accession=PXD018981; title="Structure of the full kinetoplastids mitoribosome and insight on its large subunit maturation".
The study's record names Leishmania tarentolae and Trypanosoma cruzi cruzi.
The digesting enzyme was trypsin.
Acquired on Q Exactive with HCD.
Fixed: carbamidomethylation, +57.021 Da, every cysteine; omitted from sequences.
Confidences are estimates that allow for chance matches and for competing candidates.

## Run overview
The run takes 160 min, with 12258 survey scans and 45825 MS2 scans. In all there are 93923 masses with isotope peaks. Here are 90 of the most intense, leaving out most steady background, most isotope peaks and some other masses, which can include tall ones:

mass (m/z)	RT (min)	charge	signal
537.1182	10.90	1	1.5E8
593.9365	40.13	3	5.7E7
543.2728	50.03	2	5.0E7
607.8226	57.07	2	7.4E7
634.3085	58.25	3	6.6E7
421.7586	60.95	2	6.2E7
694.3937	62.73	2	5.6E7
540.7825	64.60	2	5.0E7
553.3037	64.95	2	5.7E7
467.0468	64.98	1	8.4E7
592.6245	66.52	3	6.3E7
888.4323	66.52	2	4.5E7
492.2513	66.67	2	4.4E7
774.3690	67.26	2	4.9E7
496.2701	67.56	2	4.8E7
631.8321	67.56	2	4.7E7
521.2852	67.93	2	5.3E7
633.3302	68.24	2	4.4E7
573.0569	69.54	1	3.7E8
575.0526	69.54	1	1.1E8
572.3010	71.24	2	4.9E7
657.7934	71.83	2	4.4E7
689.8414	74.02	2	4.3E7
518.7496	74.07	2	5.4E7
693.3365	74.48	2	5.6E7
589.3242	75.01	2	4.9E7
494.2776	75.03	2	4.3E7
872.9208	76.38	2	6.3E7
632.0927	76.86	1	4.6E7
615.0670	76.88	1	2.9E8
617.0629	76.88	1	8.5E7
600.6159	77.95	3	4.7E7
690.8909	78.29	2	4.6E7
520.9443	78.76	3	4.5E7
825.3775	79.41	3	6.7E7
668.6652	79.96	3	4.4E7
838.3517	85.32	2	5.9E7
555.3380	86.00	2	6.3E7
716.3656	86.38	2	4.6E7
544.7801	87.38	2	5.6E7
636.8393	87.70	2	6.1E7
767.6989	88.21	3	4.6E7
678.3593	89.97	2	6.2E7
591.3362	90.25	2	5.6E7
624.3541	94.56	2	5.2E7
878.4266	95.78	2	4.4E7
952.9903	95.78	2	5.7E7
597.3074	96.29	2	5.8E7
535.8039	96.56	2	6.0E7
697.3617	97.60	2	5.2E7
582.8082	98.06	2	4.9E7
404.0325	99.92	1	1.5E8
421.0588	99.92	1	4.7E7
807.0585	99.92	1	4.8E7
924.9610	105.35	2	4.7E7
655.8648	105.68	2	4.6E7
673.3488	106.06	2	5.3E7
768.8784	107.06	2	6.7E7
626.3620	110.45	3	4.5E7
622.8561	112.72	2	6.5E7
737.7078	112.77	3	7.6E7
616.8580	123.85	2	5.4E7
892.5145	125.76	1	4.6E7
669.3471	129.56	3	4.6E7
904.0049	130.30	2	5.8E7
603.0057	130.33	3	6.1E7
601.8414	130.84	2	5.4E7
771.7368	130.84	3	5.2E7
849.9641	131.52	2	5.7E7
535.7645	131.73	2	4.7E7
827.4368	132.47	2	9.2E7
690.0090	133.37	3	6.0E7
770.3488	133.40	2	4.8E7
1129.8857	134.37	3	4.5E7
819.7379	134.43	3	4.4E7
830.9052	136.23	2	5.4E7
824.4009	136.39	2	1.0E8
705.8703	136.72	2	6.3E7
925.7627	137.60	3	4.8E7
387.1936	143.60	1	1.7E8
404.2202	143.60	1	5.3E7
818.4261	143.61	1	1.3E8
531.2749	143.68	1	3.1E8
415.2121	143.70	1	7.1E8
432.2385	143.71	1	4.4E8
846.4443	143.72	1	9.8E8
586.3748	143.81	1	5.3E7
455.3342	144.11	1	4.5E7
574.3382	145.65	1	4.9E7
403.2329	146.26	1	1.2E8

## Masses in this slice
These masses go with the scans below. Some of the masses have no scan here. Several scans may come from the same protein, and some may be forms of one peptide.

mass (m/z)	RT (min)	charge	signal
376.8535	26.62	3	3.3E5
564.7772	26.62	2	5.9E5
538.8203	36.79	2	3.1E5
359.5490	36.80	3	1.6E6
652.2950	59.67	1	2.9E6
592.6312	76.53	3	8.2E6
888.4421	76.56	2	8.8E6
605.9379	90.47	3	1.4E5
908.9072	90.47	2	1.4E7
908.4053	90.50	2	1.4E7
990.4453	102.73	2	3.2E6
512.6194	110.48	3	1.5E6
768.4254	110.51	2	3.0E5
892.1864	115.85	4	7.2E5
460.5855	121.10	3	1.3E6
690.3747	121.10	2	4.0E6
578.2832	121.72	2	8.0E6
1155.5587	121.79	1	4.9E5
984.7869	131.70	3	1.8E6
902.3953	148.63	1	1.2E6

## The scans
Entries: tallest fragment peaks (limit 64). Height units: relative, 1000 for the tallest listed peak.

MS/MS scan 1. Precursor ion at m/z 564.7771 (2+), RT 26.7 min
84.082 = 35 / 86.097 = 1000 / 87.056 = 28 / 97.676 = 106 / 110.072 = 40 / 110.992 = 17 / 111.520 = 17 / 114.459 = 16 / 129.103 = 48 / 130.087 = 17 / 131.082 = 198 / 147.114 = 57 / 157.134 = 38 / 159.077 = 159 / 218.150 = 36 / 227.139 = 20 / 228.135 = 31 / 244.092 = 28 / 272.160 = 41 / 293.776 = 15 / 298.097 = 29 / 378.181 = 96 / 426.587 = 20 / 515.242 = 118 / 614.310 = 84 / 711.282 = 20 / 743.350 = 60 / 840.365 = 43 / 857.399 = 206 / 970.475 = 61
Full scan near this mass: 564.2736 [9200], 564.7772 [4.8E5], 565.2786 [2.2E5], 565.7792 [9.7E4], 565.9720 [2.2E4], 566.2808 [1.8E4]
Assignment: SAINEVHCAK
Conf.: 99%
Marked peaks:
84.082 = 35 (imm K-NH3) / 86.097 = 1000 (imm L/I) / 87.056 = 28 (imm N) / 97.676 = 106 (n/a) / 110.072 = 40 (imm H) / 110.992 = 17 (n/a) / 111.520 = 17 (n/a) / 114.459 = 16 (n/a) / 129.103 = 48 (y1-H2O) / 130.087 = 17 (y1-NH3) / 131.082 = 198 (a2) / 147.114 = 57 (y1) / 157.134 = 38 (n/a) / 159.077 = 159 (b2) / 218.150 = 36 (y2) / 227.139 = 20 (n/a) / 228.135 = 31 (internal IN) / 244.092 = 28 (internal NE) / 272.160 = 41 (b3) / 293.776 = 15 (n/a) / 298.097 = 29 (internal HC) / 378.181 = 96 (y3) / 426.587 = 20 (n/a) / 515.242 = 118 (b5) / 614.310 = 84 (b6) / 711.282 = 20 (n/a) / 743.350 = 60 (y6) / 840.365 = 43 (y7-NH3) / 857.399 = 206 (y7) / 970.475 = 61 (y8)

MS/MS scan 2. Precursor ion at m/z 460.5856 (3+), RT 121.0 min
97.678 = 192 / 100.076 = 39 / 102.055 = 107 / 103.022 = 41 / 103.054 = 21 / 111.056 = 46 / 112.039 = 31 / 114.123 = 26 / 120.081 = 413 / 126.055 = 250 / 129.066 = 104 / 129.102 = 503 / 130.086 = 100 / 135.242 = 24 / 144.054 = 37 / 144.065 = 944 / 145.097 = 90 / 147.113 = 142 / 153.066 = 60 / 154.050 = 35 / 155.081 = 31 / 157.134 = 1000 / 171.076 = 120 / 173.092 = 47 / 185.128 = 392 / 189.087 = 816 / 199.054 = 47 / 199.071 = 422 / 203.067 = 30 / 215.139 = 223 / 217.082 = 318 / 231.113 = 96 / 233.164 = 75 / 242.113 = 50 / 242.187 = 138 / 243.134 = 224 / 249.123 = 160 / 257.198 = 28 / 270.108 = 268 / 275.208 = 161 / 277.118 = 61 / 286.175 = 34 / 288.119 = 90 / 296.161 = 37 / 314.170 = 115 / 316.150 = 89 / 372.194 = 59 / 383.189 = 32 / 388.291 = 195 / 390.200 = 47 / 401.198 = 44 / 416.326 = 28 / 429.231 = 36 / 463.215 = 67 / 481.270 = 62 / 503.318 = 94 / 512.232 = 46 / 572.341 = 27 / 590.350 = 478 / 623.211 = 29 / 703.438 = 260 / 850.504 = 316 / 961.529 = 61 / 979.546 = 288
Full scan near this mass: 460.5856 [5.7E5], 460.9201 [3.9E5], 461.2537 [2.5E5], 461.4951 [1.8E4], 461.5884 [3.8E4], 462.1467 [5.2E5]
Assignment: DTAIEFLSDLKK
Conf.: 99%
Marked peaks:
97.678 = 192 (n/a) / 100.076 = 39 (n/a) / 102.055 = 107 (imm E) / 103.022 = 41 (n/a) / 103.054 = 21 (n/a) / 111.056 = 46 (n/a) / 112.039 = 31 (n/a) / 114.123 = 26 (n/a) / 120.081 = 413 (imm F) / 126.055 = 250 (n/a) / 129.066 = 104 (n/a) / 129.102 = 503 (y1-H2O) / 130.086 = 100 (y1-NH3) / 135.242 = 24 (n/a) / 144.054 = 37 (n/a) / 144.065 = 944 (n/a) / 145.097 = 90 (internal TA-CO) / 147.113 = 142 (y1) / 153.066 = 60 (n/a) / 154.050 = 35 (n/a) / 155.081 = 31 (internal TA-H2O) / 157.134 = 1000 (internal AI-CO) / 171.076 = 120 (n/a) / 173.092 = 47 (internal TA) / 185.128 = 392 (internal AI) / 189.087 = 816 (a2) / 199.054 = 47 (n/a) / 199.071 = 422 (b2-H2O) / 203.067 = 30 (internal SD) / 215.139 = 223 (internal IE-CO) / 217.082 = 318 (b2) / 231.113 = 96 (n/a) / 233.164 = 75 (n/a) / 242.113 = 50 (n/a) / 242.187 = 138 (internal LK) / 243.134 = 224 (internal IE) / 249.123 = 160 (internal EF-CO) / 257.198 = 28 (y2-H2O) / 270.108 = 268 (b3-H2O) / 275.208 = 161 (y2) / 277.118 = 61 (internal EF) / 286.175 = 34 (internal TAI) / 288.119 = 90 (b3) / 296.161 = 37 (internal AIE-H2O) / 314.170 = 115 (internal AIE) / 316.150 = 89 (internal LSD) / 372.194 = 59 (internal IEF-H2O) / 383.189 = 32 (b4-H2O) / 388.291 = 195 (y3) / 390.200 = 47 (internal IEF) / 401.198 = 44 (n/a) / 416.326 = 28 (n/a) / 429.231 = 36 (internal LSDL) / 463.215 = 67 (internal FLSD) / 481.270 = 62 (y8-H2O^2+) / 503.318 = 94 (y4) / 512.232 = 46 (b5-H2O) / 572.341 = 27 (y5-H2O) / 590.350 = 478 (y5) / 623.211 = 29 (n/a) / 703.438 = 260 (y6) / 850.504 = 316 (y7) / 961.529 = 61 (y8-H2O) / 979.546 = 288 (y8)

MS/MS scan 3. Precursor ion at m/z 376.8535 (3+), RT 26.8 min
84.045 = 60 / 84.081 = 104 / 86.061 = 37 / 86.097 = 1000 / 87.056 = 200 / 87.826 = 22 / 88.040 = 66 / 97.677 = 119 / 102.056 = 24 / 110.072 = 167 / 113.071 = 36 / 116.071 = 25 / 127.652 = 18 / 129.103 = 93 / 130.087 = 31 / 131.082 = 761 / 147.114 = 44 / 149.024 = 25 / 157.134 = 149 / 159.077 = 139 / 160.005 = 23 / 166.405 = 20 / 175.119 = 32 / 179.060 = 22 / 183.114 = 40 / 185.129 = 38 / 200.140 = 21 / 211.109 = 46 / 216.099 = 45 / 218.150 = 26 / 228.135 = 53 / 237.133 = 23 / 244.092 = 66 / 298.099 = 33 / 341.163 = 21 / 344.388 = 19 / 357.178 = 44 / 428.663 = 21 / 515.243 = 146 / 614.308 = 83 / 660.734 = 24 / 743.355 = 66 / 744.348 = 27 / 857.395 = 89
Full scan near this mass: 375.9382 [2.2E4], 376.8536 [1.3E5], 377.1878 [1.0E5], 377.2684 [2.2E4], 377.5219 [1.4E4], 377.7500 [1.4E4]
Same neutral mass as scan 1, at another charge and at about the same time. Shared peaks include that scan's b2, b5, b6, y1, y2, y6 and y7.
Assignment: SAINEVHCAK
Conf.: 99%
Marked peaks:
84.045 = 60 (imm E-H2O) / 84.081 = 104 (imm K-NH3) / 86.061 = 37 (n/a) / 86.097 = 1000 (imm L/I) / 87.056 = 200 (imm N) / 87.826 = 22 (n/a) / 88.040 = 66 (n/a) / 97.677 = 119 (n/a) / 102.056 = 24 (imm E) / 110.072 = 167 (imm H) / 113.071 = 36 (n/a) / 116.071 = 25 (n/a) / 127.652 = 18 (n/a) / 129.103 = 93 (y1-H2O) / 130.087 = 31 (y1-NH3) / 131.082 = 761 (a2) / 147.114 = 44 (y1) / 149.024 = 25 (n/a) / 157.134 = 149 (internal AI-CO) / 159.077 = 139 (b2) / 160.005 = 23 (n/a) / 166.405 = 20 (n/a) / 175.119 = 32 (n/a) / 179.060 = 22 (n/a) / 183.114 = 40 (n/a) / 185.129 = 38 (internal AI) / 200.140 = 21 (y2-H2O) / 211.109 = 46 (n/a) / 216.099 = 45 (internal NE-CO) / 218.150 = 26 (y2) / 228.135 = 53 (internal IN) / 237.133 = 23 (internal VH) / 244.092 = 66 (internal NE) / 298.099 = 33 (internal HC) / 341.163 = 21 (n/a) / 344.388 = 19 (n/a) / 357.178 = 44 (internal INE) / 428.663 = 21 (n/a) / 515.243 = 146 (b5) / 614.308 = 83 (b6) / 660.734 = 24 (n/a) / 743.355 = 66 (y6) / 744.348 = 27 (n/a) / 857.395 = 89 (y7)

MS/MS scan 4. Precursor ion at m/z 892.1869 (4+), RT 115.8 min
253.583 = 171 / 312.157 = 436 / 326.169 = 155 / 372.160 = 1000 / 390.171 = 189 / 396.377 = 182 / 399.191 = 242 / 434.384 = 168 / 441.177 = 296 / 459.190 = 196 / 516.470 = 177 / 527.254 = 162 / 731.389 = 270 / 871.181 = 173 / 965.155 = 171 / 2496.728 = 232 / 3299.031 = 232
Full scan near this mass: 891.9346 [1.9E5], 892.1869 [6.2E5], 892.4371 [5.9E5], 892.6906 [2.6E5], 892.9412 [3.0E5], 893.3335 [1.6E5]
Assignment: none found

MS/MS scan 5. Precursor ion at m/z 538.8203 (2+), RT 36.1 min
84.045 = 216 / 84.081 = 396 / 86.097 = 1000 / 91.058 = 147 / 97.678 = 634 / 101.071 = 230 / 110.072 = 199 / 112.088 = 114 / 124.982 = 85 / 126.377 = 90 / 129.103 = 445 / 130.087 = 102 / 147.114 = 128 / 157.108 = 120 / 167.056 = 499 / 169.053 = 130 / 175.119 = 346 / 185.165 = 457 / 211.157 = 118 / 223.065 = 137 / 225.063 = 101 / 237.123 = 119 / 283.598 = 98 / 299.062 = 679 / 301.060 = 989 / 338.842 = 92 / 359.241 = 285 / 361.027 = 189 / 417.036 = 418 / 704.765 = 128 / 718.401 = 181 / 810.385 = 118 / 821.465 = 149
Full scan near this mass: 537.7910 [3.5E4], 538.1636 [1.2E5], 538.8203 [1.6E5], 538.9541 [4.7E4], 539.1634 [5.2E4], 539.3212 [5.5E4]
Assignment: RVPIHDAIR
Conf.: 90%
Marked peaks:
84.045 = 216 (n/a) / 84.081 = 396 (n/a) / 86.097 = 1000 (imm L/I) / 91.058 = 147 (n/a) / 97.678 = 634 (n/a) / 101.071 = 230 (n/a) / 110.072 = 199 (imm H) / 112.088 = 114 (imm R-NH3) / 124.982 = 85 (n/a) / 126.377 = 90 (n/a) / 129.103 = 445 (n/a) / 130.087 = 102 (n/a) / 147.114 = 128 (n/a) / 157.108 = 120 (y1-H2O) / 167.056 = 499 (n/a) / 169.053 = 130 (n/a) / 175.119 = 346 (y1) / 185.165 = 457 (n/a) / 211.157 = 118 (n/a) / 223.065 = 137 (n/a) / 225.063 = 101 (n/a) / 237.123 = 119 (n/a) / 283.598 = 98 (n/a) / 299.062 = 679 (n/a) / 301.060 = 989 (n/a) / 338.842 = 92 (n/a) / 359.241 = 285 (y3) / 361.027 = 189 (n/a) / 417.036 = 418 (n/a) / 704.765 = 128 (n/a) / 718.401 = 181 (b6) / 810.385 = 118 (n/a) / 821.465 = 149 (y7)

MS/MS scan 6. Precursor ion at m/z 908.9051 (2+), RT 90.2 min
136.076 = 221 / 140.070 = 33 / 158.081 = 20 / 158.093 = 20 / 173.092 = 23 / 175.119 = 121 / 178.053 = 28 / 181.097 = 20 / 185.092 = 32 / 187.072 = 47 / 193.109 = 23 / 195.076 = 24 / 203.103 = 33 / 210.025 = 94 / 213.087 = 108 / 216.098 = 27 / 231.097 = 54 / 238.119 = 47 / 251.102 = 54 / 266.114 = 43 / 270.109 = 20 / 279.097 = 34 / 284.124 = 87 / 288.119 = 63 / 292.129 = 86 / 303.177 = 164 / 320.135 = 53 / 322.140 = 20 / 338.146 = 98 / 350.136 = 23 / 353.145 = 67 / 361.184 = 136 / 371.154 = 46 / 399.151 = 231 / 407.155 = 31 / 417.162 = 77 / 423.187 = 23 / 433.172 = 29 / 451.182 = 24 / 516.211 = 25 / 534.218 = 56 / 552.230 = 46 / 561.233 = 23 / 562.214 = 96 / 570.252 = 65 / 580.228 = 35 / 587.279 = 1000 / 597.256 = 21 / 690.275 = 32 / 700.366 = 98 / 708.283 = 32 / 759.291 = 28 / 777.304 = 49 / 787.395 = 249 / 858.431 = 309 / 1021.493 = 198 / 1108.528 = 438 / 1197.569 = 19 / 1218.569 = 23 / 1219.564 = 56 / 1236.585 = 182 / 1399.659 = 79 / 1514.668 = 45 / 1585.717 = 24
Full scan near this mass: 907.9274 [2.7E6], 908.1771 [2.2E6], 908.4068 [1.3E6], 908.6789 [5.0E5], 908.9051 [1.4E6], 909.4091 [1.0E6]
Assignment: ETADYQSYASIPEGER selected as M+1
Conf.: 99%
Marked peaks:
136.076 = 221 (imm Y) / 140.070 = 33 (n/a) / 158.081 = 20 (n/a) / 158.093 = 20 (y1-NH3) / 173.092 = 23 (internal TA) / 175.119 = 121 (y1) / 178.053 = 28 (n/a) / 181.097 = 20 (n/a) / 185.092 = 32 (n/a) / 187.072 = 47 (internal AD) / 193.109 = 23 (n/a) / 195.076 = 24 (n/a) / 203.103 = 33 (a2) / 210.025 = 94 (n/a) / 213.087 = 108 (b2-H2O) / 216.098 = 27 (internal QS) / 231.097 = 54 (b2) / 238.119 = 47 (n/a) / 251.102 = 54 (internal SY) / 266.114 = 43 (n/a) / 270.109 = 20 (internal TAD-H2O) / 279.097 = 34 (internal DY) / 284.124 = 87 (b3-H2O) / 288.119 = 63 (internal TAD) / 292.129 = 86 (internal YQ) / 303.177 = 164 (n/a) / 320.135 = 53 (n/a) / 322.140 = 20 (internal SYA) / 338.146 = 98 (n/a) / 350.136 = 23 (internal ADY) / 353.145 = 67 (n/a) / 361.184 = 136 (y3) / 371.154 = 46 (n/a) / 399.151 = 231 (b4-H2O) / 407.155 = 31 (internal DYQ) / 417.162 = 77 (b4) / 423.187 = 23 (n/a) / 433.172 = 29 (n/a) / 451.182 = 24 (internal TADY) / 516.211 = 25 (n/a) / 534.218 = 56 (n/a) / 552.230 = 46 (a5) / 561.233 = 23 (n/a) / 562.214 = 96 (b5-H2O) / 570.252 = 65 (y5-NH3) / 580.228 = 35 (b5) / 587.279 = 1000 (y5) / 597.256 = 21 (n/a) / 690.275 = 32 (b6-H2O) / 700.366 = 98 (y6) / 708.283 = 32 (b6) / 759.291 = 28 (n/a) / 777.304 = 49 (b7-H2O) / 787.395 = 249 (y7) / 858.431 = 309 (y8) / 1021.493 = 198 (y9) / 1108.528 = 438 (y10) / 1197.569 = 19 (n/a) / 1218.569 = 23 (y11-H2O) / 1219.564 = 56 (y11-NH3) / 1236.585 = 182 (y11) / 1399.659 = 79 (y12) / 1514.668 = 45 (y13) / 1585.717 = 24 (y14)

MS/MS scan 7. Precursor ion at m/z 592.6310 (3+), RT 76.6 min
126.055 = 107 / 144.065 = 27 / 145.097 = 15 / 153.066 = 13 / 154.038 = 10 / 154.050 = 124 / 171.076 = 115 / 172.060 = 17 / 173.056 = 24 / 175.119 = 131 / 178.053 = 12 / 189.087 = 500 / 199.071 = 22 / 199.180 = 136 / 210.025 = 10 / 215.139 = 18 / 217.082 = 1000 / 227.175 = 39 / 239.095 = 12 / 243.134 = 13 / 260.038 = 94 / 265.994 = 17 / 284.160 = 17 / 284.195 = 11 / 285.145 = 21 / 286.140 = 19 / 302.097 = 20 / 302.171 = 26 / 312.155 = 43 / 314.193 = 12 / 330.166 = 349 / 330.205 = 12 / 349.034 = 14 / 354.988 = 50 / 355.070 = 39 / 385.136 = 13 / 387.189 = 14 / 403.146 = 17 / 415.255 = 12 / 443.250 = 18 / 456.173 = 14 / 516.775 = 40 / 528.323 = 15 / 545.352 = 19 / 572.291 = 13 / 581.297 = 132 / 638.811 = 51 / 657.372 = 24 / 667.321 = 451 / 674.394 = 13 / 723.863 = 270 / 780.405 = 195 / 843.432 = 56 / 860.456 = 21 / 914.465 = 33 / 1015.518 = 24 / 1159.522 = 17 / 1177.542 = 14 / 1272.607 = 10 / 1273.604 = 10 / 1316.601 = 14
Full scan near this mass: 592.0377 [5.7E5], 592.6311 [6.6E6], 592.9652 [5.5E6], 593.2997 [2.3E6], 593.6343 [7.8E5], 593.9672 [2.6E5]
Assignment: SELLGDETAGEETIRR
Conf.: 99%
Marked peaks:
126.055 = 107 (n/a) / 144.065 = 27 (n/a) / 145.097 = 15 (n/a) / 153.066 = 13 (n/a) / 154.038 = 10 (n/a) / 154.050 = 124 (n/a) / 171.076 = 115 (n/a) / 172.060 = 17 (n/a) / 173.056 = 24 (internal GD) / 175.119 = 131 (y1) / 178.053 = 12 (n/a) / 189.087 = 500 (a2) / 199.071 = 22 (b2-H2O) / 199.180 = 136 (internal LL-CO) / 210.025 = 10 (n/a) / 215.139 = 18 (internal TI) / 217.082 = 1000 (b2) / 227.175 = 39 (internal LL) / 239.095 = 12 (n/a) / 243.134 = 13 (internal EL) / 260.038 = 94 (n/a) / 265.994 = 17 (n/a) / 284.160 = 17 (n/a) / 284.195 = 11 (internal LLG) / 285.145 = 21 (n/a) / 286.140 = 19 (internal LGD) / 302.097 = 20 (internal GDE) / 302.171 = 26 (a3) / 312.155 = 43 (b3-H2O) / 314.193 = 12 (y2-NH3) / 330.166 = 349 (b3) / 330.205 = 12 (n/a) / 349.034 = 14 (n/a) / 354.988 = 50 (n/a) / 355.070 = 39 (n/a) / 385.136 = 13 (n/a) / 387.189 = 14 (n/a) / 403.146 = 17 (internal GDET) / 415.255 = 12 (a4) / 443.250 = 18 (b4) / 456.173 = 14 (n/a) / 516.775 = 40 (y9^2+) / 528.323 = 15 (y4-NH3) / 545.352 = 19 (y4) / 572.291 = 13 (y10-H2O^2+) / 581.297 = 132 (y10^2+) / 638.811 = 51 (y11^2+) / 657.372 = 24 (y5-NH3) / 667.321 = 451 (y12^2+) / 674.394 = 13 (y5) / 723.863 = 270 (y13^2+) / 780.405 = 195 (y14^2+) / 843.432 = 56 (y7-NH3) / 860.456 = 21 (y7) / 914.465 = 33 (y8-NH3) / 1015.518 = 24 (y9-NH3) / 1159.522 = 17 (n/a) / 1177.542 = 14 (n/a) / 1272.607 = 10 (n/a) / 1273.604 = 10 (n/a) / 1316.601 = 14 (y12-NH3)

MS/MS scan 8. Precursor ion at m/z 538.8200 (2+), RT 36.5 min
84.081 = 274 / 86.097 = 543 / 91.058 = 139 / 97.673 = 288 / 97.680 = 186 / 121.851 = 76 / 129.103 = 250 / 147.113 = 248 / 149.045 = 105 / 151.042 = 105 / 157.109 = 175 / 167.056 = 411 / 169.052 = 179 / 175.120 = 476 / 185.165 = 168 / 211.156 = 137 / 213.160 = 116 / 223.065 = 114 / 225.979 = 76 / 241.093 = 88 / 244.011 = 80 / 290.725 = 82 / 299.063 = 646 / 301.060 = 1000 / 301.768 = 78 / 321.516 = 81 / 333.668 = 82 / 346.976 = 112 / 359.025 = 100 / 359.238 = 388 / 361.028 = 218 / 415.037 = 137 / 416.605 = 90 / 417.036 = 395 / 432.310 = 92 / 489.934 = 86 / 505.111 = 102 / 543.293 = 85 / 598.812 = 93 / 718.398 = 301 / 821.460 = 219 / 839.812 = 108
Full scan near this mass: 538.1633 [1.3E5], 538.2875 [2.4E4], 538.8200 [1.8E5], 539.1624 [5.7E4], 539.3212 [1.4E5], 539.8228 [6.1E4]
Same precursor as scan 5 and at about the same time. The peaks in common include that scan's b6, y1, y3 and y7.
Assignment: RVPIHDAIR
Conf.: 90%
Marked peaks:
84.081 = 274 (n/a) / 86.097 = 543 (imm L/I) / 91.058 = 139 (n/a) / 97.673 = 288 (n/a) / 97.680 = 186 (n/a) / 121.851 = 76 (n/a) / 129.103 = 250 (n/a) / 147.113 = 248 (n/a) / 149.045 = 105 (n/a) / 151.042 = 105 (n/a) / 157.109 = 175 (y1-H2O) / 167.056 = 411 (n/a) / 169.052 = 179 (n/a) / 175.120 = 476 (y1) / 185.165 = 168 (n/a) / 211.156 = 137 (n/a) / 213.160 = 116 (n/a) / 223.065 = 114 (n/a) / 225.979 = 76 (n/a) / 241.093 = 88 (n/a) / 244.011 = 80 (n/a) / 290.725 = 82 (n/a) / 299.063 = 646 (n/a) / 301.060 = 1000 (n/a) / 301.768 = 78 (n/a) / 321.516 = 81 (n/a) / 333.668 = 82 (n/a) / 346.976 = 112 (n/a) / 359.025 = 100 (n/a) / 359.238 = 388 (y3) / 361.028 = 218 (n/a) / 415.037 = 137 (n/a) / 416.605 = 90 (n/a) / 417.036 = 395 (n/a) / 432.310 = 92 (n/a) / 489.934 = 86 (n/a) / 505.111 = 102 (n/a) / 543.293 = 85 (n/a) / 598.812 = 93 (n/a) / 718.398 = 301 (b6) / 821.460 = 219 (y7) / 839.812 = 108 (n/a)

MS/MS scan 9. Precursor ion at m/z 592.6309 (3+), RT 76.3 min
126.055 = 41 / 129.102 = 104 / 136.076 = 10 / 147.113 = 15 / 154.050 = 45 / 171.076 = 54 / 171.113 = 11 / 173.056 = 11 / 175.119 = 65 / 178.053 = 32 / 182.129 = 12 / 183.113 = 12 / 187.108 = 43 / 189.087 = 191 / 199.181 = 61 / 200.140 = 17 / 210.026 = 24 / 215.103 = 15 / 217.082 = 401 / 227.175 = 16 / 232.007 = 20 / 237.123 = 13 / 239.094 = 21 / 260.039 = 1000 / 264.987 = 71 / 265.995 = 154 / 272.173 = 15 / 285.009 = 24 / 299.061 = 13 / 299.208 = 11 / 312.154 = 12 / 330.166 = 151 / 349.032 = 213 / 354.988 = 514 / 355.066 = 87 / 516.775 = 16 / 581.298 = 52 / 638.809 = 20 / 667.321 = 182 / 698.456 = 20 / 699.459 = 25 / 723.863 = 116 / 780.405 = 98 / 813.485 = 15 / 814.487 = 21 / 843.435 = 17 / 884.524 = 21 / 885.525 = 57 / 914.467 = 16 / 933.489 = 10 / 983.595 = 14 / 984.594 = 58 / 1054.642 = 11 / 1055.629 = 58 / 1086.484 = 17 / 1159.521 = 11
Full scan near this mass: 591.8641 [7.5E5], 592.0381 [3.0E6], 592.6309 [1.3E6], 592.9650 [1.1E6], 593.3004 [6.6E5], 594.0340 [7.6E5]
Same precursor as scan 7 and at about the same time. Recurring here: scan 7's b3, y1, y9^2+, y10^2+, y11^2+, y12^2+, y13^2+ and y14^2+.
Assignment: SELLGDETAGEETIRR
Conf.: 90%
Marked peaks:
126.055 = 41 (n/a) / 129.102 = 104 (n/a) / 136.076 = 10 (n/a) / 147.113 = 15 (n/a) / 154.050 = 45 (n/a) / 171.076 = 54 (n/a) / 171.113 = 11 (n/a) / 173.056 = 11 (n/a) / 175.119 = 65 (y1) / 178.053 = 32 (n/a) / 182.129 = 12 (n/a) / 183.113 = 12 (n/a) / 187.108 = 43 (n/a) / 189.087 = 191 (a2) / 199.181 = 61 (n/a) / 200.140 = 17 (n/a) / 210.026 = 24 (n/a) / 215.103 = 15 (n/a) / 217.082 = 401 (b2) / 227.175 = 16 (n/a) / 232.007 = 20 (n/a) / 237.123 = 13 (n/a) / 239.094 = 21 (n/a) / 260.039 = 1000 (n/a) / 264.987 = 71 (n/a) / 265.995 = 154 (n/a) / 272.173 = 15 (n/a) / 285.009 = 24 (n/a) / 299.061 = 13 (n/a) / 299.208 = 11 (n/a) / 312.154 = 12 (b3-H2O) / 330.166 = 151 (b3) / 349.032 = 213 (n/a) / 354.988 = 514 (n/a) / 355.066 = 87 (n/a) / 516.775 = 16 (y9^2+) / 581.298 = 52 (y10^2+) / 638.809 = 20 (y11^2+) / 667.321 = 182 (y12^2+) / 698.456 = 20 (n/a) / 699.459 = 25 (n/a) / 723.863 = 116 (y13^2+) / 780.405 = 98 (y14^2+) / 813.485 = 15 (n/a) / 814.487 = 21 (n/a) / 843.435 = 17 (y7-NH3) / 884.524 = 21 (n/a) / 885.525 = 57 (n/a) / 914.467 = 16 (y8-NH3) / 933.489 = 10 (n/a) / 983.595 = 14 (n/a) / 984.594 = 58 (n/a) / 1054.642 = 11 (n/a) / 1055.629 = 58 (n/a) / 1086.484 = 17 (n/a) / 1159.521 = 11 (n/a)
Further peaks fit a co-eluting peptide: KAVADSILLPR, 2+, precursor 591.86. Ions: b2 at 200.140; y2 at 272.173; b3 at 299.208; y6 at 698.456; y7 at 813.485; y8 at 884.524

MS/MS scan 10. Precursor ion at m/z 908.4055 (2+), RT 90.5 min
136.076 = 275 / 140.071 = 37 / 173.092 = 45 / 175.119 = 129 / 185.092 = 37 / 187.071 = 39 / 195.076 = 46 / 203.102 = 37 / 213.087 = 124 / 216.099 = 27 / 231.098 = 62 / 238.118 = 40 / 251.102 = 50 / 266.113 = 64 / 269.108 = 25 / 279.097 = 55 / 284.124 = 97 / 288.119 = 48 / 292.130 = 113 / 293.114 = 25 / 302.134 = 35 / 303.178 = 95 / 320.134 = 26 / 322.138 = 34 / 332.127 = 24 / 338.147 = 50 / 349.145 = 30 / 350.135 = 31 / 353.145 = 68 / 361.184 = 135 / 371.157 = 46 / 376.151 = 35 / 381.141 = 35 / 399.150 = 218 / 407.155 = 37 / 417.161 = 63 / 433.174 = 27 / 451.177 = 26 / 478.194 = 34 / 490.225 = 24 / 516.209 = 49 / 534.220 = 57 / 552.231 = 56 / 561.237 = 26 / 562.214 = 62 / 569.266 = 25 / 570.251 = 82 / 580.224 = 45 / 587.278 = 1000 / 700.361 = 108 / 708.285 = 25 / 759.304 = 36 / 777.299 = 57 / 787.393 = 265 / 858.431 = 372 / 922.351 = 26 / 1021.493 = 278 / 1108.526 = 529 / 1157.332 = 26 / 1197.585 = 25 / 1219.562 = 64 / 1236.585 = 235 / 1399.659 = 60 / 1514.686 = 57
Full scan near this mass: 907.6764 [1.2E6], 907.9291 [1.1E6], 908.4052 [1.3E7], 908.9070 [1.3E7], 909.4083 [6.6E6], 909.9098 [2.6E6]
Assignment: ETADYQSYASIPEGER
Conf.: 99%
Marked peaks:
136.076 = 275 (imm Y) / 140.071 = 37 (n/a) / 173.092 = 45 (internal TA) / 175.119 = 129 (y1) / 185.092 = 37 (n/a) / 187.071 = 39 (internal AD) / 195.076 = 46 (n/a) / 203.102 = 37 (a2) / 213.087 = 124 (b2-H2O) / 216.099 = 27 (internal QS) / 231.098 = 62 (b2) / 238.118 = 40 (n/a) / 251.102 = 50 (internal SY) / 266.113 = 64 (n/a) / 269.108 = 25 (n/a) / 279.097 = 55 (internal DY) / 284.124 = 97 (b3-H2O) / 288.119 = 48 (internal TAD) / 292.130 = 113 (internal YQ) / 293.114 = 25 (n/a) / 302.134 = 35 (b3) / 303.178 = 95 (n/a) / 320.134 = 26 (n/a) / 322.138 = 34 (internal SYA) / 332.127 = 24 (n/a) / 338.147 = 50 (n/a) / 349.145 = 30 (n/a) / 350.135 = 31 (internal ADY) / 353.145 = 68 (n/a) / 361.184 = 135 (y3) / 371.157 = 46 (n/a) / 376.151 = 35 (n/a) / 381.141 = 35 (n/a) / 399.150 = 218 (b4-H2O) / 407.155 = 37 (internal DYQ) / 417.161 = 63 (b4) / 433.174 = 27 (n/a) / 451.177 = 26 (n/a) / 478.194 = 34 (internal ADYQ) / 490.225 = 24 (y4) / 516.209 = 49 (n/a) / 534.220 = 57 (n/a) / 552.231 = 56 (a5) / 561.237 = 26 (n/a) / 562.214 = 62 (b5-H2O) / 569.266 = 25 (y5-H2O) / 570.251 = 82 (y5-NH3) / 580.224 = 45 (b5) / 587.278 = 1000 (y5) / 700.361 = 108 (y6) / 708.285 = 25 (b6) / 759.304 = 36 (n/a) / 777.299 = 57 (b7-H2O) / 787.393 = 265 (y7) / 858.431 = 372 (y8) / 922.351 = 26 (n/a) / 1021.493 = 278 (y9) / 1108.526 = 529 (y10) / 1157.332 = 26 (n/a) / 1197.585 = 25 (n/a) / 1219.562 = 64 (y11-NH3) / 1236.585 = 235 (y11) / 1399.659 = 60 (y12) / 1514.686 = 57 (y13)

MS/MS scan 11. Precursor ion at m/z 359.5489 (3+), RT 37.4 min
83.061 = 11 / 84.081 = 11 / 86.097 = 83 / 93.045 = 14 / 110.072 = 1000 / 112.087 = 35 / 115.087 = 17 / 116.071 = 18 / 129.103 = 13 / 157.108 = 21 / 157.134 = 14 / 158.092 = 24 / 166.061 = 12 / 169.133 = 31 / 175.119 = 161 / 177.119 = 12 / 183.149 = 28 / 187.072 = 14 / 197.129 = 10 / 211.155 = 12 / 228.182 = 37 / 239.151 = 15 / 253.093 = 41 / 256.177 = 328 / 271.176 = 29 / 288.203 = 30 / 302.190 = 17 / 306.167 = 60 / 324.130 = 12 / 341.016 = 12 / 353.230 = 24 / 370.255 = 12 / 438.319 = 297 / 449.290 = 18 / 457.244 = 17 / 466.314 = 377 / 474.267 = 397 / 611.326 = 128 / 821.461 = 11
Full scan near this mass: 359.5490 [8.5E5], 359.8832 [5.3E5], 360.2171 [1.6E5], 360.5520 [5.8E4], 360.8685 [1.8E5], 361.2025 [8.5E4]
Assignment: RVPIHDAIR
Conf.: 99%
Marked peaks:
83.061 = 11 (n/a) / 84.081 = 11 (n/a) / 86.097 = 83 (imm L/I) / 93.045 = 14 (n/a) / 110.072 = 1000 (imm H) / 112.087 = 35 (imm R-NH3) / 115.087 = 17 (n/a) / 116.071 = 18 (n/a) / 129.103 = 13 (n/a) / 157.108 = 21 (y1-H2O) / 157.134 = 14 (n/a) / 158.092 = 24 (y1-NH3) / 166.061 = 12 (n/a) / 169.133 = 31 (internal VP-CO) / 175.119 = 161 (y1) / 177.119 = 12 (b3^2+) / 183.149 = 28 (n/a) / 187.072 = 14 (internal DA) / 197.129 = 10 (internal VP) / 211.155 = 12 (n/a) / 228.182 = 37 (a2) / 239.151 = 15 (b2-NH3) / 253.093 = 41 (internal HD) / 256.177 = 328 (b2) / 271.176 = 29 (y2-NH3) / 288.203 = 30 (y2) / 302.190 = 17 (b5^2+) / 306.167 = 60 (y5^2+) / 324.130 = 12 (internal HDA) / 341.016 = 12 (n/a) / 353.230 = 24 (b3) / 370.255 = 12 (n/a) / 438.319 = 297 (a4) / 449.290 = 18 (b4-NH3) / 457.244 = 17 (y4-NH3) / 466.314 = 377 (b4) / 474.267 = 397 (y4) / 611.326 = 128 (y5) / 821.461 = 11 (y7)

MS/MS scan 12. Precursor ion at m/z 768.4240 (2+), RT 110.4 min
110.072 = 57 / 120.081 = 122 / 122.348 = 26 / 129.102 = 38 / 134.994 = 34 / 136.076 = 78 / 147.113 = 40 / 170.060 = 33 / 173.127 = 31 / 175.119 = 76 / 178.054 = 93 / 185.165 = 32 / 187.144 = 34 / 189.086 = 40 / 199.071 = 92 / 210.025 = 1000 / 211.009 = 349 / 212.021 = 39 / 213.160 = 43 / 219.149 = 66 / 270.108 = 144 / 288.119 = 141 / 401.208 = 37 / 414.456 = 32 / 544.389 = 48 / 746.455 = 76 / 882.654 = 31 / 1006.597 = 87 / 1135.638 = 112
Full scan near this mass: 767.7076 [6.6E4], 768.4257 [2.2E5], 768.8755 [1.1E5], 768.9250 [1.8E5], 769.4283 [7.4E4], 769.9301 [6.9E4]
Relative to scan 2, this peptide measures about 156.10 Da heavier. Recurring here: that scan's b3. Moved by the same mass: that scan's y3 to 544.389 (y4 here), y5 to 746.455 (y6 here), y7 to 1006.597 (y8 here), y8 to 1135.638 (y9 here).
Assignment: DTAIEFLSDLKKR
Conf.: 99%
Marked peaks:
110.072 = 57 (n/a) / 120.081 = 122 (imm F) / 122.348 = 26 (n/a) / 129.102 = 38 (n/a) / 134.994 = 34 (n/a) / 136.076 = 78 (n/a) / 147.113 = 40 (n/a) / 170.060 = 33 (n/a) / 173.127 = 31 (n/a) / 175.119 = 76 (y1) / 178.054 = 93 (n/a) / 185.165 = 32 (n/a) / 187.144 = 34 (n/a) / 189.086 = 40 (a2) / 199.071 = 92 (b2-H2O) / 210.025 = 1000 (n/a) / 211.009 = 349 (n/a) / 212.021 = 39 (n/a) / 213.160 = 43 (n/a) / 219.149 = 66 (n/a) / 270.108 = 144 (b3-H2O) / 288.119 = 141 (b3) / 401.208 = 37 (b4) / 414.456 = 32 (n/a) / 544.389 = 48 (y4) / 746.455 = 76 (y6) / 882.654 = 31 (n/a) / 1006.597 = 87 (y8) / 1135.638 = 112 (y9)

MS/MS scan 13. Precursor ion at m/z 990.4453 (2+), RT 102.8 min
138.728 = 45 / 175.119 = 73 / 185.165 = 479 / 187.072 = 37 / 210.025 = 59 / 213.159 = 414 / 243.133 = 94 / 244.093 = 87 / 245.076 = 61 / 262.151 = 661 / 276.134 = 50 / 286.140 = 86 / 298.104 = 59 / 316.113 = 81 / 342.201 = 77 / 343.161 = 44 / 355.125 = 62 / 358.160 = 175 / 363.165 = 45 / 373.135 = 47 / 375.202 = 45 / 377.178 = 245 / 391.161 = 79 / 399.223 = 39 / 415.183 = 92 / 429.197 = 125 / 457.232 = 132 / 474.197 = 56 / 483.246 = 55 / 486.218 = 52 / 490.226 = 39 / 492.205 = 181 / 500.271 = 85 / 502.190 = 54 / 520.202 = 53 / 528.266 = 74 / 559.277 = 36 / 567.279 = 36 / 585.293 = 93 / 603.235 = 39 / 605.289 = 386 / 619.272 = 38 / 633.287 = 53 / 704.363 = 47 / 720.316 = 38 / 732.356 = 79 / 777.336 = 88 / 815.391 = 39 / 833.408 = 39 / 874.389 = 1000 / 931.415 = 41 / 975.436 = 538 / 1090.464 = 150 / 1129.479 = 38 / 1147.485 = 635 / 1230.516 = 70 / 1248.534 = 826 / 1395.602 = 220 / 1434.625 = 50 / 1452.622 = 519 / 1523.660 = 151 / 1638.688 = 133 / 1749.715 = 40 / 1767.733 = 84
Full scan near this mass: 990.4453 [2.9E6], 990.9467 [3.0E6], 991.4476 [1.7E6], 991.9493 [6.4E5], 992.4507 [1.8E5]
Assignment: VLEDAGFTGDTPGDLDDSR
Conf.: 99%
Marked peaks:
138.728 = 45 (n/a) / 175.119 = 73 (y1) / 185.165 = 479 (a2) / 187.072 = 37 (internal DA) / 210.025 = 59 (n/a) / 213.159 = 414 (b2) / 243.133 = 94 (internal LE) / 244.093 = 87 (internal DAG) / 245.076 = 61 (internal ED) / 262.151 = 661 (y2) / 276.134 = 50 (internal AGF) / 286.140 = 86 (internal GDL) / 298.104 = 59 (internal EDA-H2O) / 316.113 = 81 (internal EDA) / 342.201 = 77 (b3) / 343.161 = 44 (n/a) / 355.125 = 62 (n/a) / 358.160 = 175 (internal LED) / 363.165 = 45 (internal GFTG) / 373.135 = 47 (internal EDAG) / 375.202 = 45 (n/a) / 377.178 = 245 (y3) / 391.161 = 79 (internal DAGF) / 399.223 = 39 (n/a) / 415.183 = 92 (n/a) / 429.197 = 125 (internal LEDA) / 457.232 = 132 (b4) / 474.197 = 56 (y4-H2O) / 483.246 = 55 (n/a) / 486.218 = 52 (n/a) / 490.226 = 39 (n/a) / 492.205 = 181 (y4) / 500.271 = 85 (a5) / 502.190 = 54 (n/a) / 520.202 = 53 (n/a) / 528.266 = 74 (b5) / 559.277 = 36 (n/a) / 567.279 = 36 (b6-H2O) / 585.293 = 93 (b6) / 603.235 = 39 (n/a) / 605.289 = 386 (y5) / 619.272 = 38 (n/a) / 633.287 = 53 (n/a) / 704.363 = 47 (a7) / 720.316 = 38 (y6) / 732.356 = 79 (b7) / 777.336 = 88 (y7) / 815.391 = 39 (b8-H2O) / 833.408 = 39 (b8) / 874.389 = 1000 (y8) / 931.415 = 41 (n/a) / 975.436 = 538 (y9) / 1090.464 = 150 (y10) / 1129.479 = 38 (y11-H2O) / 1147.485 = 635 (y11) / 1230.516 = 70 (y12-H2O) / 1248.534 = 826 (y12) / 1395.602 = 220 (y13) / 1434.625 = 50 (y14-H2O) / 1452.622 = 519 (y14) / 1523.660 = 151 (y15) / 1638.688 = 133 (y16) / 1749.715 = 40 (y17-H2O) / 1767.733 = 84 (y17)

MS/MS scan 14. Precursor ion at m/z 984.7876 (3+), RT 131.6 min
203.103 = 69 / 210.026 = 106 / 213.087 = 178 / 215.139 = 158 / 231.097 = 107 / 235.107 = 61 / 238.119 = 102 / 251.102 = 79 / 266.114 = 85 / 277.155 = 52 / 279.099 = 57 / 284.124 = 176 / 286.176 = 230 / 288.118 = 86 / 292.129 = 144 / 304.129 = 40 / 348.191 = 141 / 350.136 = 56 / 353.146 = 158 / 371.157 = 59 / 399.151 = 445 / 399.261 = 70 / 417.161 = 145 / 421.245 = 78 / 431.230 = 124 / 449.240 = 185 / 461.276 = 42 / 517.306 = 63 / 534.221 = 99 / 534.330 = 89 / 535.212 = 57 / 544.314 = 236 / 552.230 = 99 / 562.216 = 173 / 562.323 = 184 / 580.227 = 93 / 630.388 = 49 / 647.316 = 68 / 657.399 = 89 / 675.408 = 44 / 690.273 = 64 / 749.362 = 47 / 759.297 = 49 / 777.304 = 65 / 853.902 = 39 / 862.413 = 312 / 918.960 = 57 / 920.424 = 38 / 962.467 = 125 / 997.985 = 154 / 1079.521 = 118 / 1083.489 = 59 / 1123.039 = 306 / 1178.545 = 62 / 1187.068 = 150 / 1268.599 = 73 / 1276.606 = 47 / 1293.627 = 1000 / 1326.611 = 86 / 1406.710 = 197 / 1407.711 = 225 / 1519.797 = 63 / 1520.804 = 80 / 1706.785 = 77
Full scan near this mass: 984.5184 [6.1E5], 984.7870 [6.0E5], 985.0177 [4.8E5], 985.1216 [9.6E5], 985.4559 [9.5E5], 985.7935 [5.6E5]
Against scan 10, the neutral mass is about 1136.54 Da heavier. Shared peaks include scan 10's b2, b4 and b5.
Assignment: ETADYQSYASIPEGERSSWSAWYLR
Conf.: 90%
Marked peaks:
203.103 = 69 (a2) / 210.026 = 106 (n/a) / 213.087 = 178 (b2-H2O) / 215.139 = 158 (n/a) / 231.097 = 107 (b2) / 235.107 = 61 (internal YA) / 238.119 = 102 (n/a) / 251.102 = 79 (internal SY) / 266.114 = 85 (n/a) / 277.155 = 52 (internal YL) / 279.099 = 57 (internal DY) / 284.124 = 176 (b3-H2O) / 286.176 = 230 (n/a) / 288.118 = 86 (internal TAD) / 292.129 = 144 (internal YQ) / 304.129 = 40 (n/a) / 348.191 = 141 (n/a) / 350.136 = 56 (internal ADY) / 353.146 = 158 (n/a) / 371.157 = 59 (n/a) / 399.151 = 445 (b4-H2O) / 399.261 = 70 (n/a) / 417.161 = 145 (b4) / 421.245 = 78 (n/a) / 431.230 = 124 (n/a) / 449.240 = 185 (n/a) / 461.276 = 42 (n/a) / 517.306 = 63 (n/a) / 534.221 = 99 (n/a) / 534.330 = 89 (n/a) / 535.212 = 57 (n/a) / 544.314 = 236 (n/a) / 552.230 = 99 (a5) / 562.216 = 173 (b5-H2O) / 562.323 = 184 (n/a) / 580.227 = 93 (b5) / 630.388 = 49 (n/a) / 647.316 = 68 (n/a) / 657.399 = 89 (n/a) / 675.408 = 44 (n/a) / 690.273 = 64 (b6-H2O) / 749.362 = 47 (y12^2+) / 759.297 = 49 (n/a) / 777.304 = 65 (b7-H2O) / 853.902 = 39 (y14-NH3^2+) / 862.413 = 312 (y14^2+) / 918.960 = 57 (y15^2+) / 920.424 = 38 (n/a) / 962.467 = 125 (y16^2+) / 997.985 = 154 (y17^2+) / 1079.521 = 118 (y18^2+) / 1083.489 = 59 (n/a) / 1123.039 = 306 (y19^2+) / 1178.545 = 62 (y20-NH3^2+) / 1187.068 = 150 (y20^2+) / 1268.599 = 73 (y21^2+) / 1276.606 = 47 (n/a) / 1293.627 = 1000 (n/a) / 1326.611 = 86 (n/a) / 1406.710 = 197 (n/a) / 1407.711 = 225 (n/a) / 1519.797 = 63 (n/a) / 1520.804 = 80 (n/a) / 1706.785 = 77 (y14-NH3)

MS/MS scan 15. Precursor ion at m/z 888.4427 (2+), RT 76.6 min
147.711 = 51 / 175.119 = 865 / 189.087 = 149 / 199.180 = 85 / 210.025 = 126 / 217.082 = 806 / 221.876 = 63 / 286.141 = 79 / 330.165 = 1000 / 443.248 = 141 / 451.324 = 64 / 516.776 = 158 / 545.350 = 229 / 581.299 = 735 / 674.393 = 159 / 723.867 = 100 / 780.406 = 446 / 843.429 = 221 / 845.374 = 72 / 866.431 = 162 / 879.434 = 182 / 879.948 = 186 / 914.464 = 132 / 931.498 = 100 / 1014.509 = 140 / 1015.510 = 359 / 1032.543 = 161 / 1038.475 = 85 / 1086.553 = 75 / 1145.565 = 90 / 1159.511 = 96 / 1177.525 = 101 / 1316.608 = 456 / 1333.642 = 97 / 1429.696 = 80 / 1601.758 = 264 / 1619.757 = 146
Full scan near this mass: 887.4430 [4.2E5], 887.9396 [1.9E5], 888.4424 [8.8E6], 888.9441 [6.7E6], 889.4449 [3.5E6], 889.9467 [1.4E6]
The same neutral mass as scan 9, in a different charge state and at about the same time. Shared peaks include that scan's b2, b3, y1, y9^2+, y10^2+, y13^2+ and y14^2+.
Assignment: SELLGDETAGEETIRR
Conf.: 99%
Marked peaks:
147.711 = 51 (n/a) / 175.119 = 865 (y1) / 189.087 = 149 (a2) / 199.180 = 85 (n/a) / 210.025 = 126 (n/a) / 217.082 = 806 (b2) / 221.876 = 63 (n/a) / 286.141 = 79 (internal LGD) / 330.165 = 1000 (b3) / 443.248 = 141 (b4) / 451.324 = 64 (n/a) / 516.776 = 158 (y9^2+) / 545.350 = 229 (y4) / 581.299 = 735 (y10^2+) / 674.393 = 159 (y5) / 723.867 = 100 (y13^2+) / 780.406 = 446 (y14^2+) / 843.429 = 221 (y7-NH3) / 845.374 = 72 (b8) / 866.431 = 162 (n/a) / 879.434 = 182 (prec-H2O^2+) / 879.948 = 186 (n/a) / 914.464 = 132 (y8-NH3) / 931.498 = 100 (y8) / 1014.509 = 140 (n/a) / 1015.510 = 359 (y9-NH3) / 1032.543 = 161 (y9) / 1038.475 = 85 (n/a) / 1086.553 = 75 (n/a) / 1145.565 = 90 (n/a) / 1159.511 = 96 (n/a) / 1177.525 = 101 (n/a) / 1316.608 = 456 (y12-NH3) / 1333.642 = 97 (y12) / 1429.696 = 80 (y13-NH3) / 1601.758 = 264 (b15) / 1619.757 = 146 (n/a)

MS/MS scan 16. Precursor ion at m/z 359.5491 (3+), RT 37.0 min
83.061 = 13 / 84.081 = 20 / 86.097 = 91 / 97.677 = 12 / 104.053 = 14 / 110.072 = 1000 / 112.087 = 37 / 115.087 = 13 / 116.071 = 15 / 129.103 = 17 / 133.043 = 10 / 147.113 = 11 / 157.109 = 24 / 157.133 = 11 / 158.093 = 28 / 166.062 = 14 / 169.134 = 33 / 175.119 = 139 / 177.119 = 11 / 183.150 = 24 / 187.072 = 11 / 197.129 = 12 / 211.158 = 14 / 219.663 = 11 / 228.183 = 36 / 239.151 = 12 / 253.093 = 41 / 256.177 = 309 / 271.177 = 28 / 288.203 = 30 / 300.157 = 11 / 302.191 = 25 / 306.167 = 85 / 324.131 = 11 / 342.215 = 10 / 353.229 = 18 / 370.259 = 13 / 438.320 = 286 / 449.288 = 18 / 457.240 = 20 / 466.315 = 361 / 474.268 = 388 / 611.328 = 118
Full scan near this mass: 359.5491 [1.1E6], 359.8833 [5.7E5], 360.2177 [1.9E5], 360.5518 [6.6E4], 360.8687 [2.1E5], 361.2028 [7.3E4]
The same precursor as scan 11 and at about the same time. Recurring here: that scan's b3^2+, b4, b5^2+, y1, y2, y4, y5 and y5^2+.
Assignment: RVPIHDAIR
Conf.: 99%
Marked peaks:
83.061 = 13 (n/a) / 84.081 = 20 (n/a) / 86.097 = 91 (imm L/I) / 97.677 = 12 (n/a) / 104.053 = 14 (n/a) / 110.072 = 1000 (imm H) / 112.087 = 37 (imm R-NH3) / 115.087 = 13 (n/a) / 116.071 = 15 (n/a) / 129.103 = 17 (n/a) / 133.043 = 10 (n/a) / 147.113 = 11 (n/a) / 157.109 = 24 (y1-H2O) / 157.133 = 11 (n/a) / 158.093 = 28 (y1-NH3) / 166.062 = 14 (n/a) / 169.134 = 33 (internal VP-CO) / 175.119 = 139 (y1) / 177.119 = 11 (b3^2+) / 183.150 = 24 (n/a) / 187.072 = 11 (internal DA) / 197.129 = 12 (internal VP) / 211.158 = 14 (n/a) / 219.663 = 11 (n/a) / 228.183 = 36 (a2) / 239.151 = 12 (b2-NH3) / 253.093 = 41 (internal HD) / 256.177 = 309 (b2) / 271.177 = 28 (y2-NH3) / 288.203 = 30 (y2) / 300.157 = 11 (internal DAI) / 302.191 = 25 (b5^2+) / 306.167 = 85 (y5^2+) / 324.131 = 11 (internal HDA) / 342.215 = 10 (y3-NH3) / 353.229 = 18 (b3) / 370.259 = 13 (n/a) / 438.320 = 286 (a4) / 449.288 = 18 (b4-NH3) / 457.240 = 20 (y4-NH3) / 466.315 = 361 (b4) / 474.268 = 388 (y4) / 611.328 = 118 (y5)

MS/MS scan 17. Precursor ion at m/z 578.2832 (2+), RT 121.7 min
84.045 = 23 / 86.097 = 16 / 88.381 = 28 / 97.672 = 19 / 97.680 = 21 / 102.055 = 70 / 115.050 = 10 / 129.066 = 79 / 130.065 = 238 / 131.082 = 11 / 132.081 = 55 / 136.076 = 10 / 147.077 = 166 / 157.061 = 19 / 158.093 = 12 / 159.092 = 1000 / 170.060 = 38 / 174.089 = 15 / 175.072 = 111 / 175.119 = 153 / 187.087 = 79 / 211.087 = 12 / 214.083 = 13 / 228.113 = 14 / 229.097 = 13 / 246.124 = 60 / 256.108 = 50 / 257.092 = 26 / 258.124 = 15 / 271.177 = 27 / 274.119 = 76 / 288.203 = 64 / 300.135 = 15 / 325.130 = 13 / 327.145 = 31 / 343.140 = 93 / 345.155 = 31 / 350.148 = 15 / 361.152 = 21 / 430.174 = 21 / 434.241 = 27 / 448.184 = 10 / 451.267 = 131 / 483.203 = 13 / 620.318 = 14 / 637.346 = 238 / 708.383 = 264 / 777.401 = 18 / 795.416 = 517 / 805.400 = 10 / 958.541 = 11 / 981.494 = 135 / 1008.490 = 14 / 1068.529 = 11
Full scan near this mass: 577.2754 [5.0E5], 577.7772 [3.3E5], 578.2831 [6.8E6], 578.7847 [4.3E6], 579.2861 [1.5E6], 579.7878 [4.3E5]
Assignment: SSWSAWYLR
Conf.: 99%
Marked peaks:
84.045 = 23 (n/a) / 86.097 = 16 (imm L/I) / 88.381 = 28 (n/a) / 97.672 = 19 (n/a) / 97.680 = 21 (n/a) / 102.055 = 70 (n/a) / 115.050 = 10 (n/a) / 129.066 = 79 (n/a) / 130.065 = 238 (n/a) / 131.082 = 11 (n/a) / 132.081 = 55 (n/a) / 136.076 = 10 (imm Y) / 147.077 = 166 (a2) / 157.061 = 19 (b2-H2O) / 158.093 = 12 (y1-NH3) / 159.092 = 1000 (imm W) / 170.060 = 38 (n/a) / 174.089 = 15 (n/a) / 175.072 = 111 (b2) / 175.119 = 153 (y1) / 187.087 = 79 (n/a) / 211.087 = 12 (n/a) / 214.083 = 13 (n/a) / 228.113 = 14 (n/a) / 229.097 = 13 (n/a) / 246.124 = 60 (internal SW-CO) / 256.108 = 50 (internal SW-H2O) / 257.092 = 26 (n/a) / 258.124 = 15 (internal AW) / 271.177 = 27 (y2-NH3) / 274.119 = 76 (internal SW) / 288.203 = 64 (y2) / 300.135 = 15 (n/a) / 325.130 = 13 (n/a) / 327.145 = 31 (internal WSA-H2O) / 343.140 = 93 (b3-H2O) / 345.155 = 31 (internal WSA) / 350.148 = 15 (internal WY) / 361.152 = 21 (b3) / 430.174 = 21 (b4-H2O) / 434.241 = 27 (y3-NH3) / 448.184 = 10 (b4) / 451.267 = 131 (y3) / 483.203 = 13 (n/a) / 620.318 = 14 (y4-NH3) / 637.346 = 238 (y4) / 708.383 = 264 (y5) / 777.401 = 18 (y6-H2O) / 795.416 = 517 (y6) / 805.400 = 10 (n/a) / 958.541 = 11 (n/a) / 981.494 = 135 (y7) / 1008.490 = 14 (n/a) / 1068.529 = 11 (y8)

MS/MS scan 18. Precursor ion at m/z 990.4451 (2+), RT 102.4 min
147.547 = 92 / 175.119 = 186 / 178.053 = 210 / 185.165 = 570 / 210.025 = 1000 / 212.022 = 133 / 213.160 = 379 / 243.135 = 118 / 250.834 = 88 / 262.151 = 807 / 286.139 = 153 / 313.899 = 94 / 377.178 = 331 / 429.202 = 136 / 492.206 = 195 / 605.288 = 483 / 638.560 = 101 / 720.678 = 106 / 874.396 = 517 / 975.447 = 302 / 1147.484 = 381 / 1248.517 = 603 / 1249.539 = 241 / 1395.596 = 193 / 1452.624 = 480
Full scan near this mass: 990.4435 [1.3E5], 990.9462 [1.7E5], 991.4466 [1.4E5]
Same precursor as scan 13 and at about the same time. Shared peaks include scan 13's y2, y3, y4, y5, y8, y11, y13 and y14.
Assignment: VLEDAGFTGDTPGDLDDSR
Conf.: 99%
Marked peaks:
147.547 = 92 (n/a) / 175.119 = 186 (y1) / 178.053 = 210 (n/a) / 185.165 = 570 (a2) / 210.025 = 1000 (n/a) / 212.022 = 133 (n/a) / 213.160 = 379 (b2) / 243.135 = 118 (internal LE) / 250.834 = 88 (n/a) / 262.151 = 807 (y2) / 286.139 = 153 (internal GDL) / 313.899 = 94 (n/a) / 377.178 = 331 (y3) / 429.202 = 136 (n/a) / 492.206 = 195 (y4) / 605.288 = 483 (y5) / 638.560 = 101 (n/a) / 720.678 = 106 (n/a) / 874.396 = 517 (y8) / 975.447 = 302 (n/a) / 1147.484 = 381 (y11) / 1248.517 = 603 (n/a) / 1249.539 = 241 (n/a) / 1395.596 = 193 (y13) / 1452.624 = 480 (y14)

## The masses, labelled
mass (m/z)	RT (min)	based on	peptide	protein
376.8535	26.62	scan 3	SAINEVHCAK	Uncharacterized protein (A0A640L1S8)
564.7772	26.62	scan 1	SAINEVHCAK	Uncharacterized protein (A0A640L1S8)
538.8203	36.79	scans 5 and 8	RVPIHDAIR	Uncharacterized protein (A0A640L1S8)
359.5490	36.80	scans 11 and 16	RVPIHDAIR	Uncharacterized protein (A0A640L1S8)
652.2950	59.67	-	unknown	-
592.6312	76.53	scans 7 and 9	SELLGDETAGEETIRR	Uncharacterized protein (A0A640L1S8)
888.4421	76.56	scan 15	SELLGDETAGEETIRR	Uncharacterized protein (A0A640L1S8)
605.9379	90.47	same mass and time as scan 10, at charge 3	ETADYQSYASIPEGER	Uncharacterized protein (A0A640L1S8)
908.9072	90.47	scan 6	ETADYQSYASIPEGER selected as M+1	Uncharacterized protein (A0A640L1S8)
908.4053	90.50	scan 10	ETADYQSYASIPEGER	Uncharacterized protein (A0A640L1S8)
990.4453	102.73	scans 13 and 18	VLEDAGFTGDTPGDLDDSR	Uncharacterized protein (A0A640L1S8)
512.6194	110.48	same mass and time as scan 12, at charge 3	DTAIEFLSDLKKR	Uncharacterized protein (A0A640L1S8)
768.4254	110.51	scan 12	DTAIEFLSDLKKR	Uncharacterized protein (A0A640L1S8)
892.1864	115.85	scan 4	unknown	-
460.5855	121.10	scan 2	DTAIEFLSDLKK	Uncharacterized protein (A0A640L1S8)
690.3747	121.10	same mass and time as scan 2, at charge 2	DTAIEFLSDLKK	Uncharacterized protein (A0A640L1S8)
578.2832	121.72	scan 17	SSWSAWYLR	Uncharacterized protein (A0A640L1S8)
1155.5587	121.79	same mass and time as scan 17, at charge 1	SSWSAWYLR	Uncharacterized protein (A0A640L1S8)
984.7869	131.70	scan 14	ETADYQSYASIPEGERSSWSAWYLR	Uncharacterized protein (A0A640L1S8)
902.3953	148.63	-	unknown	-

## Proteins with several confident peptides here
- Scans 1, 2, 3, 5, 6, 7, 8, 9, 10, 11, 12, 13, 14, 15, 16, 17 and 18: 9 peptides of Uncharacterized protein (LtaPh_3665300, A0A640L1S8). These scans cover residues 47-67, 75-103, 136-151 and 158-182 of its 190 residues.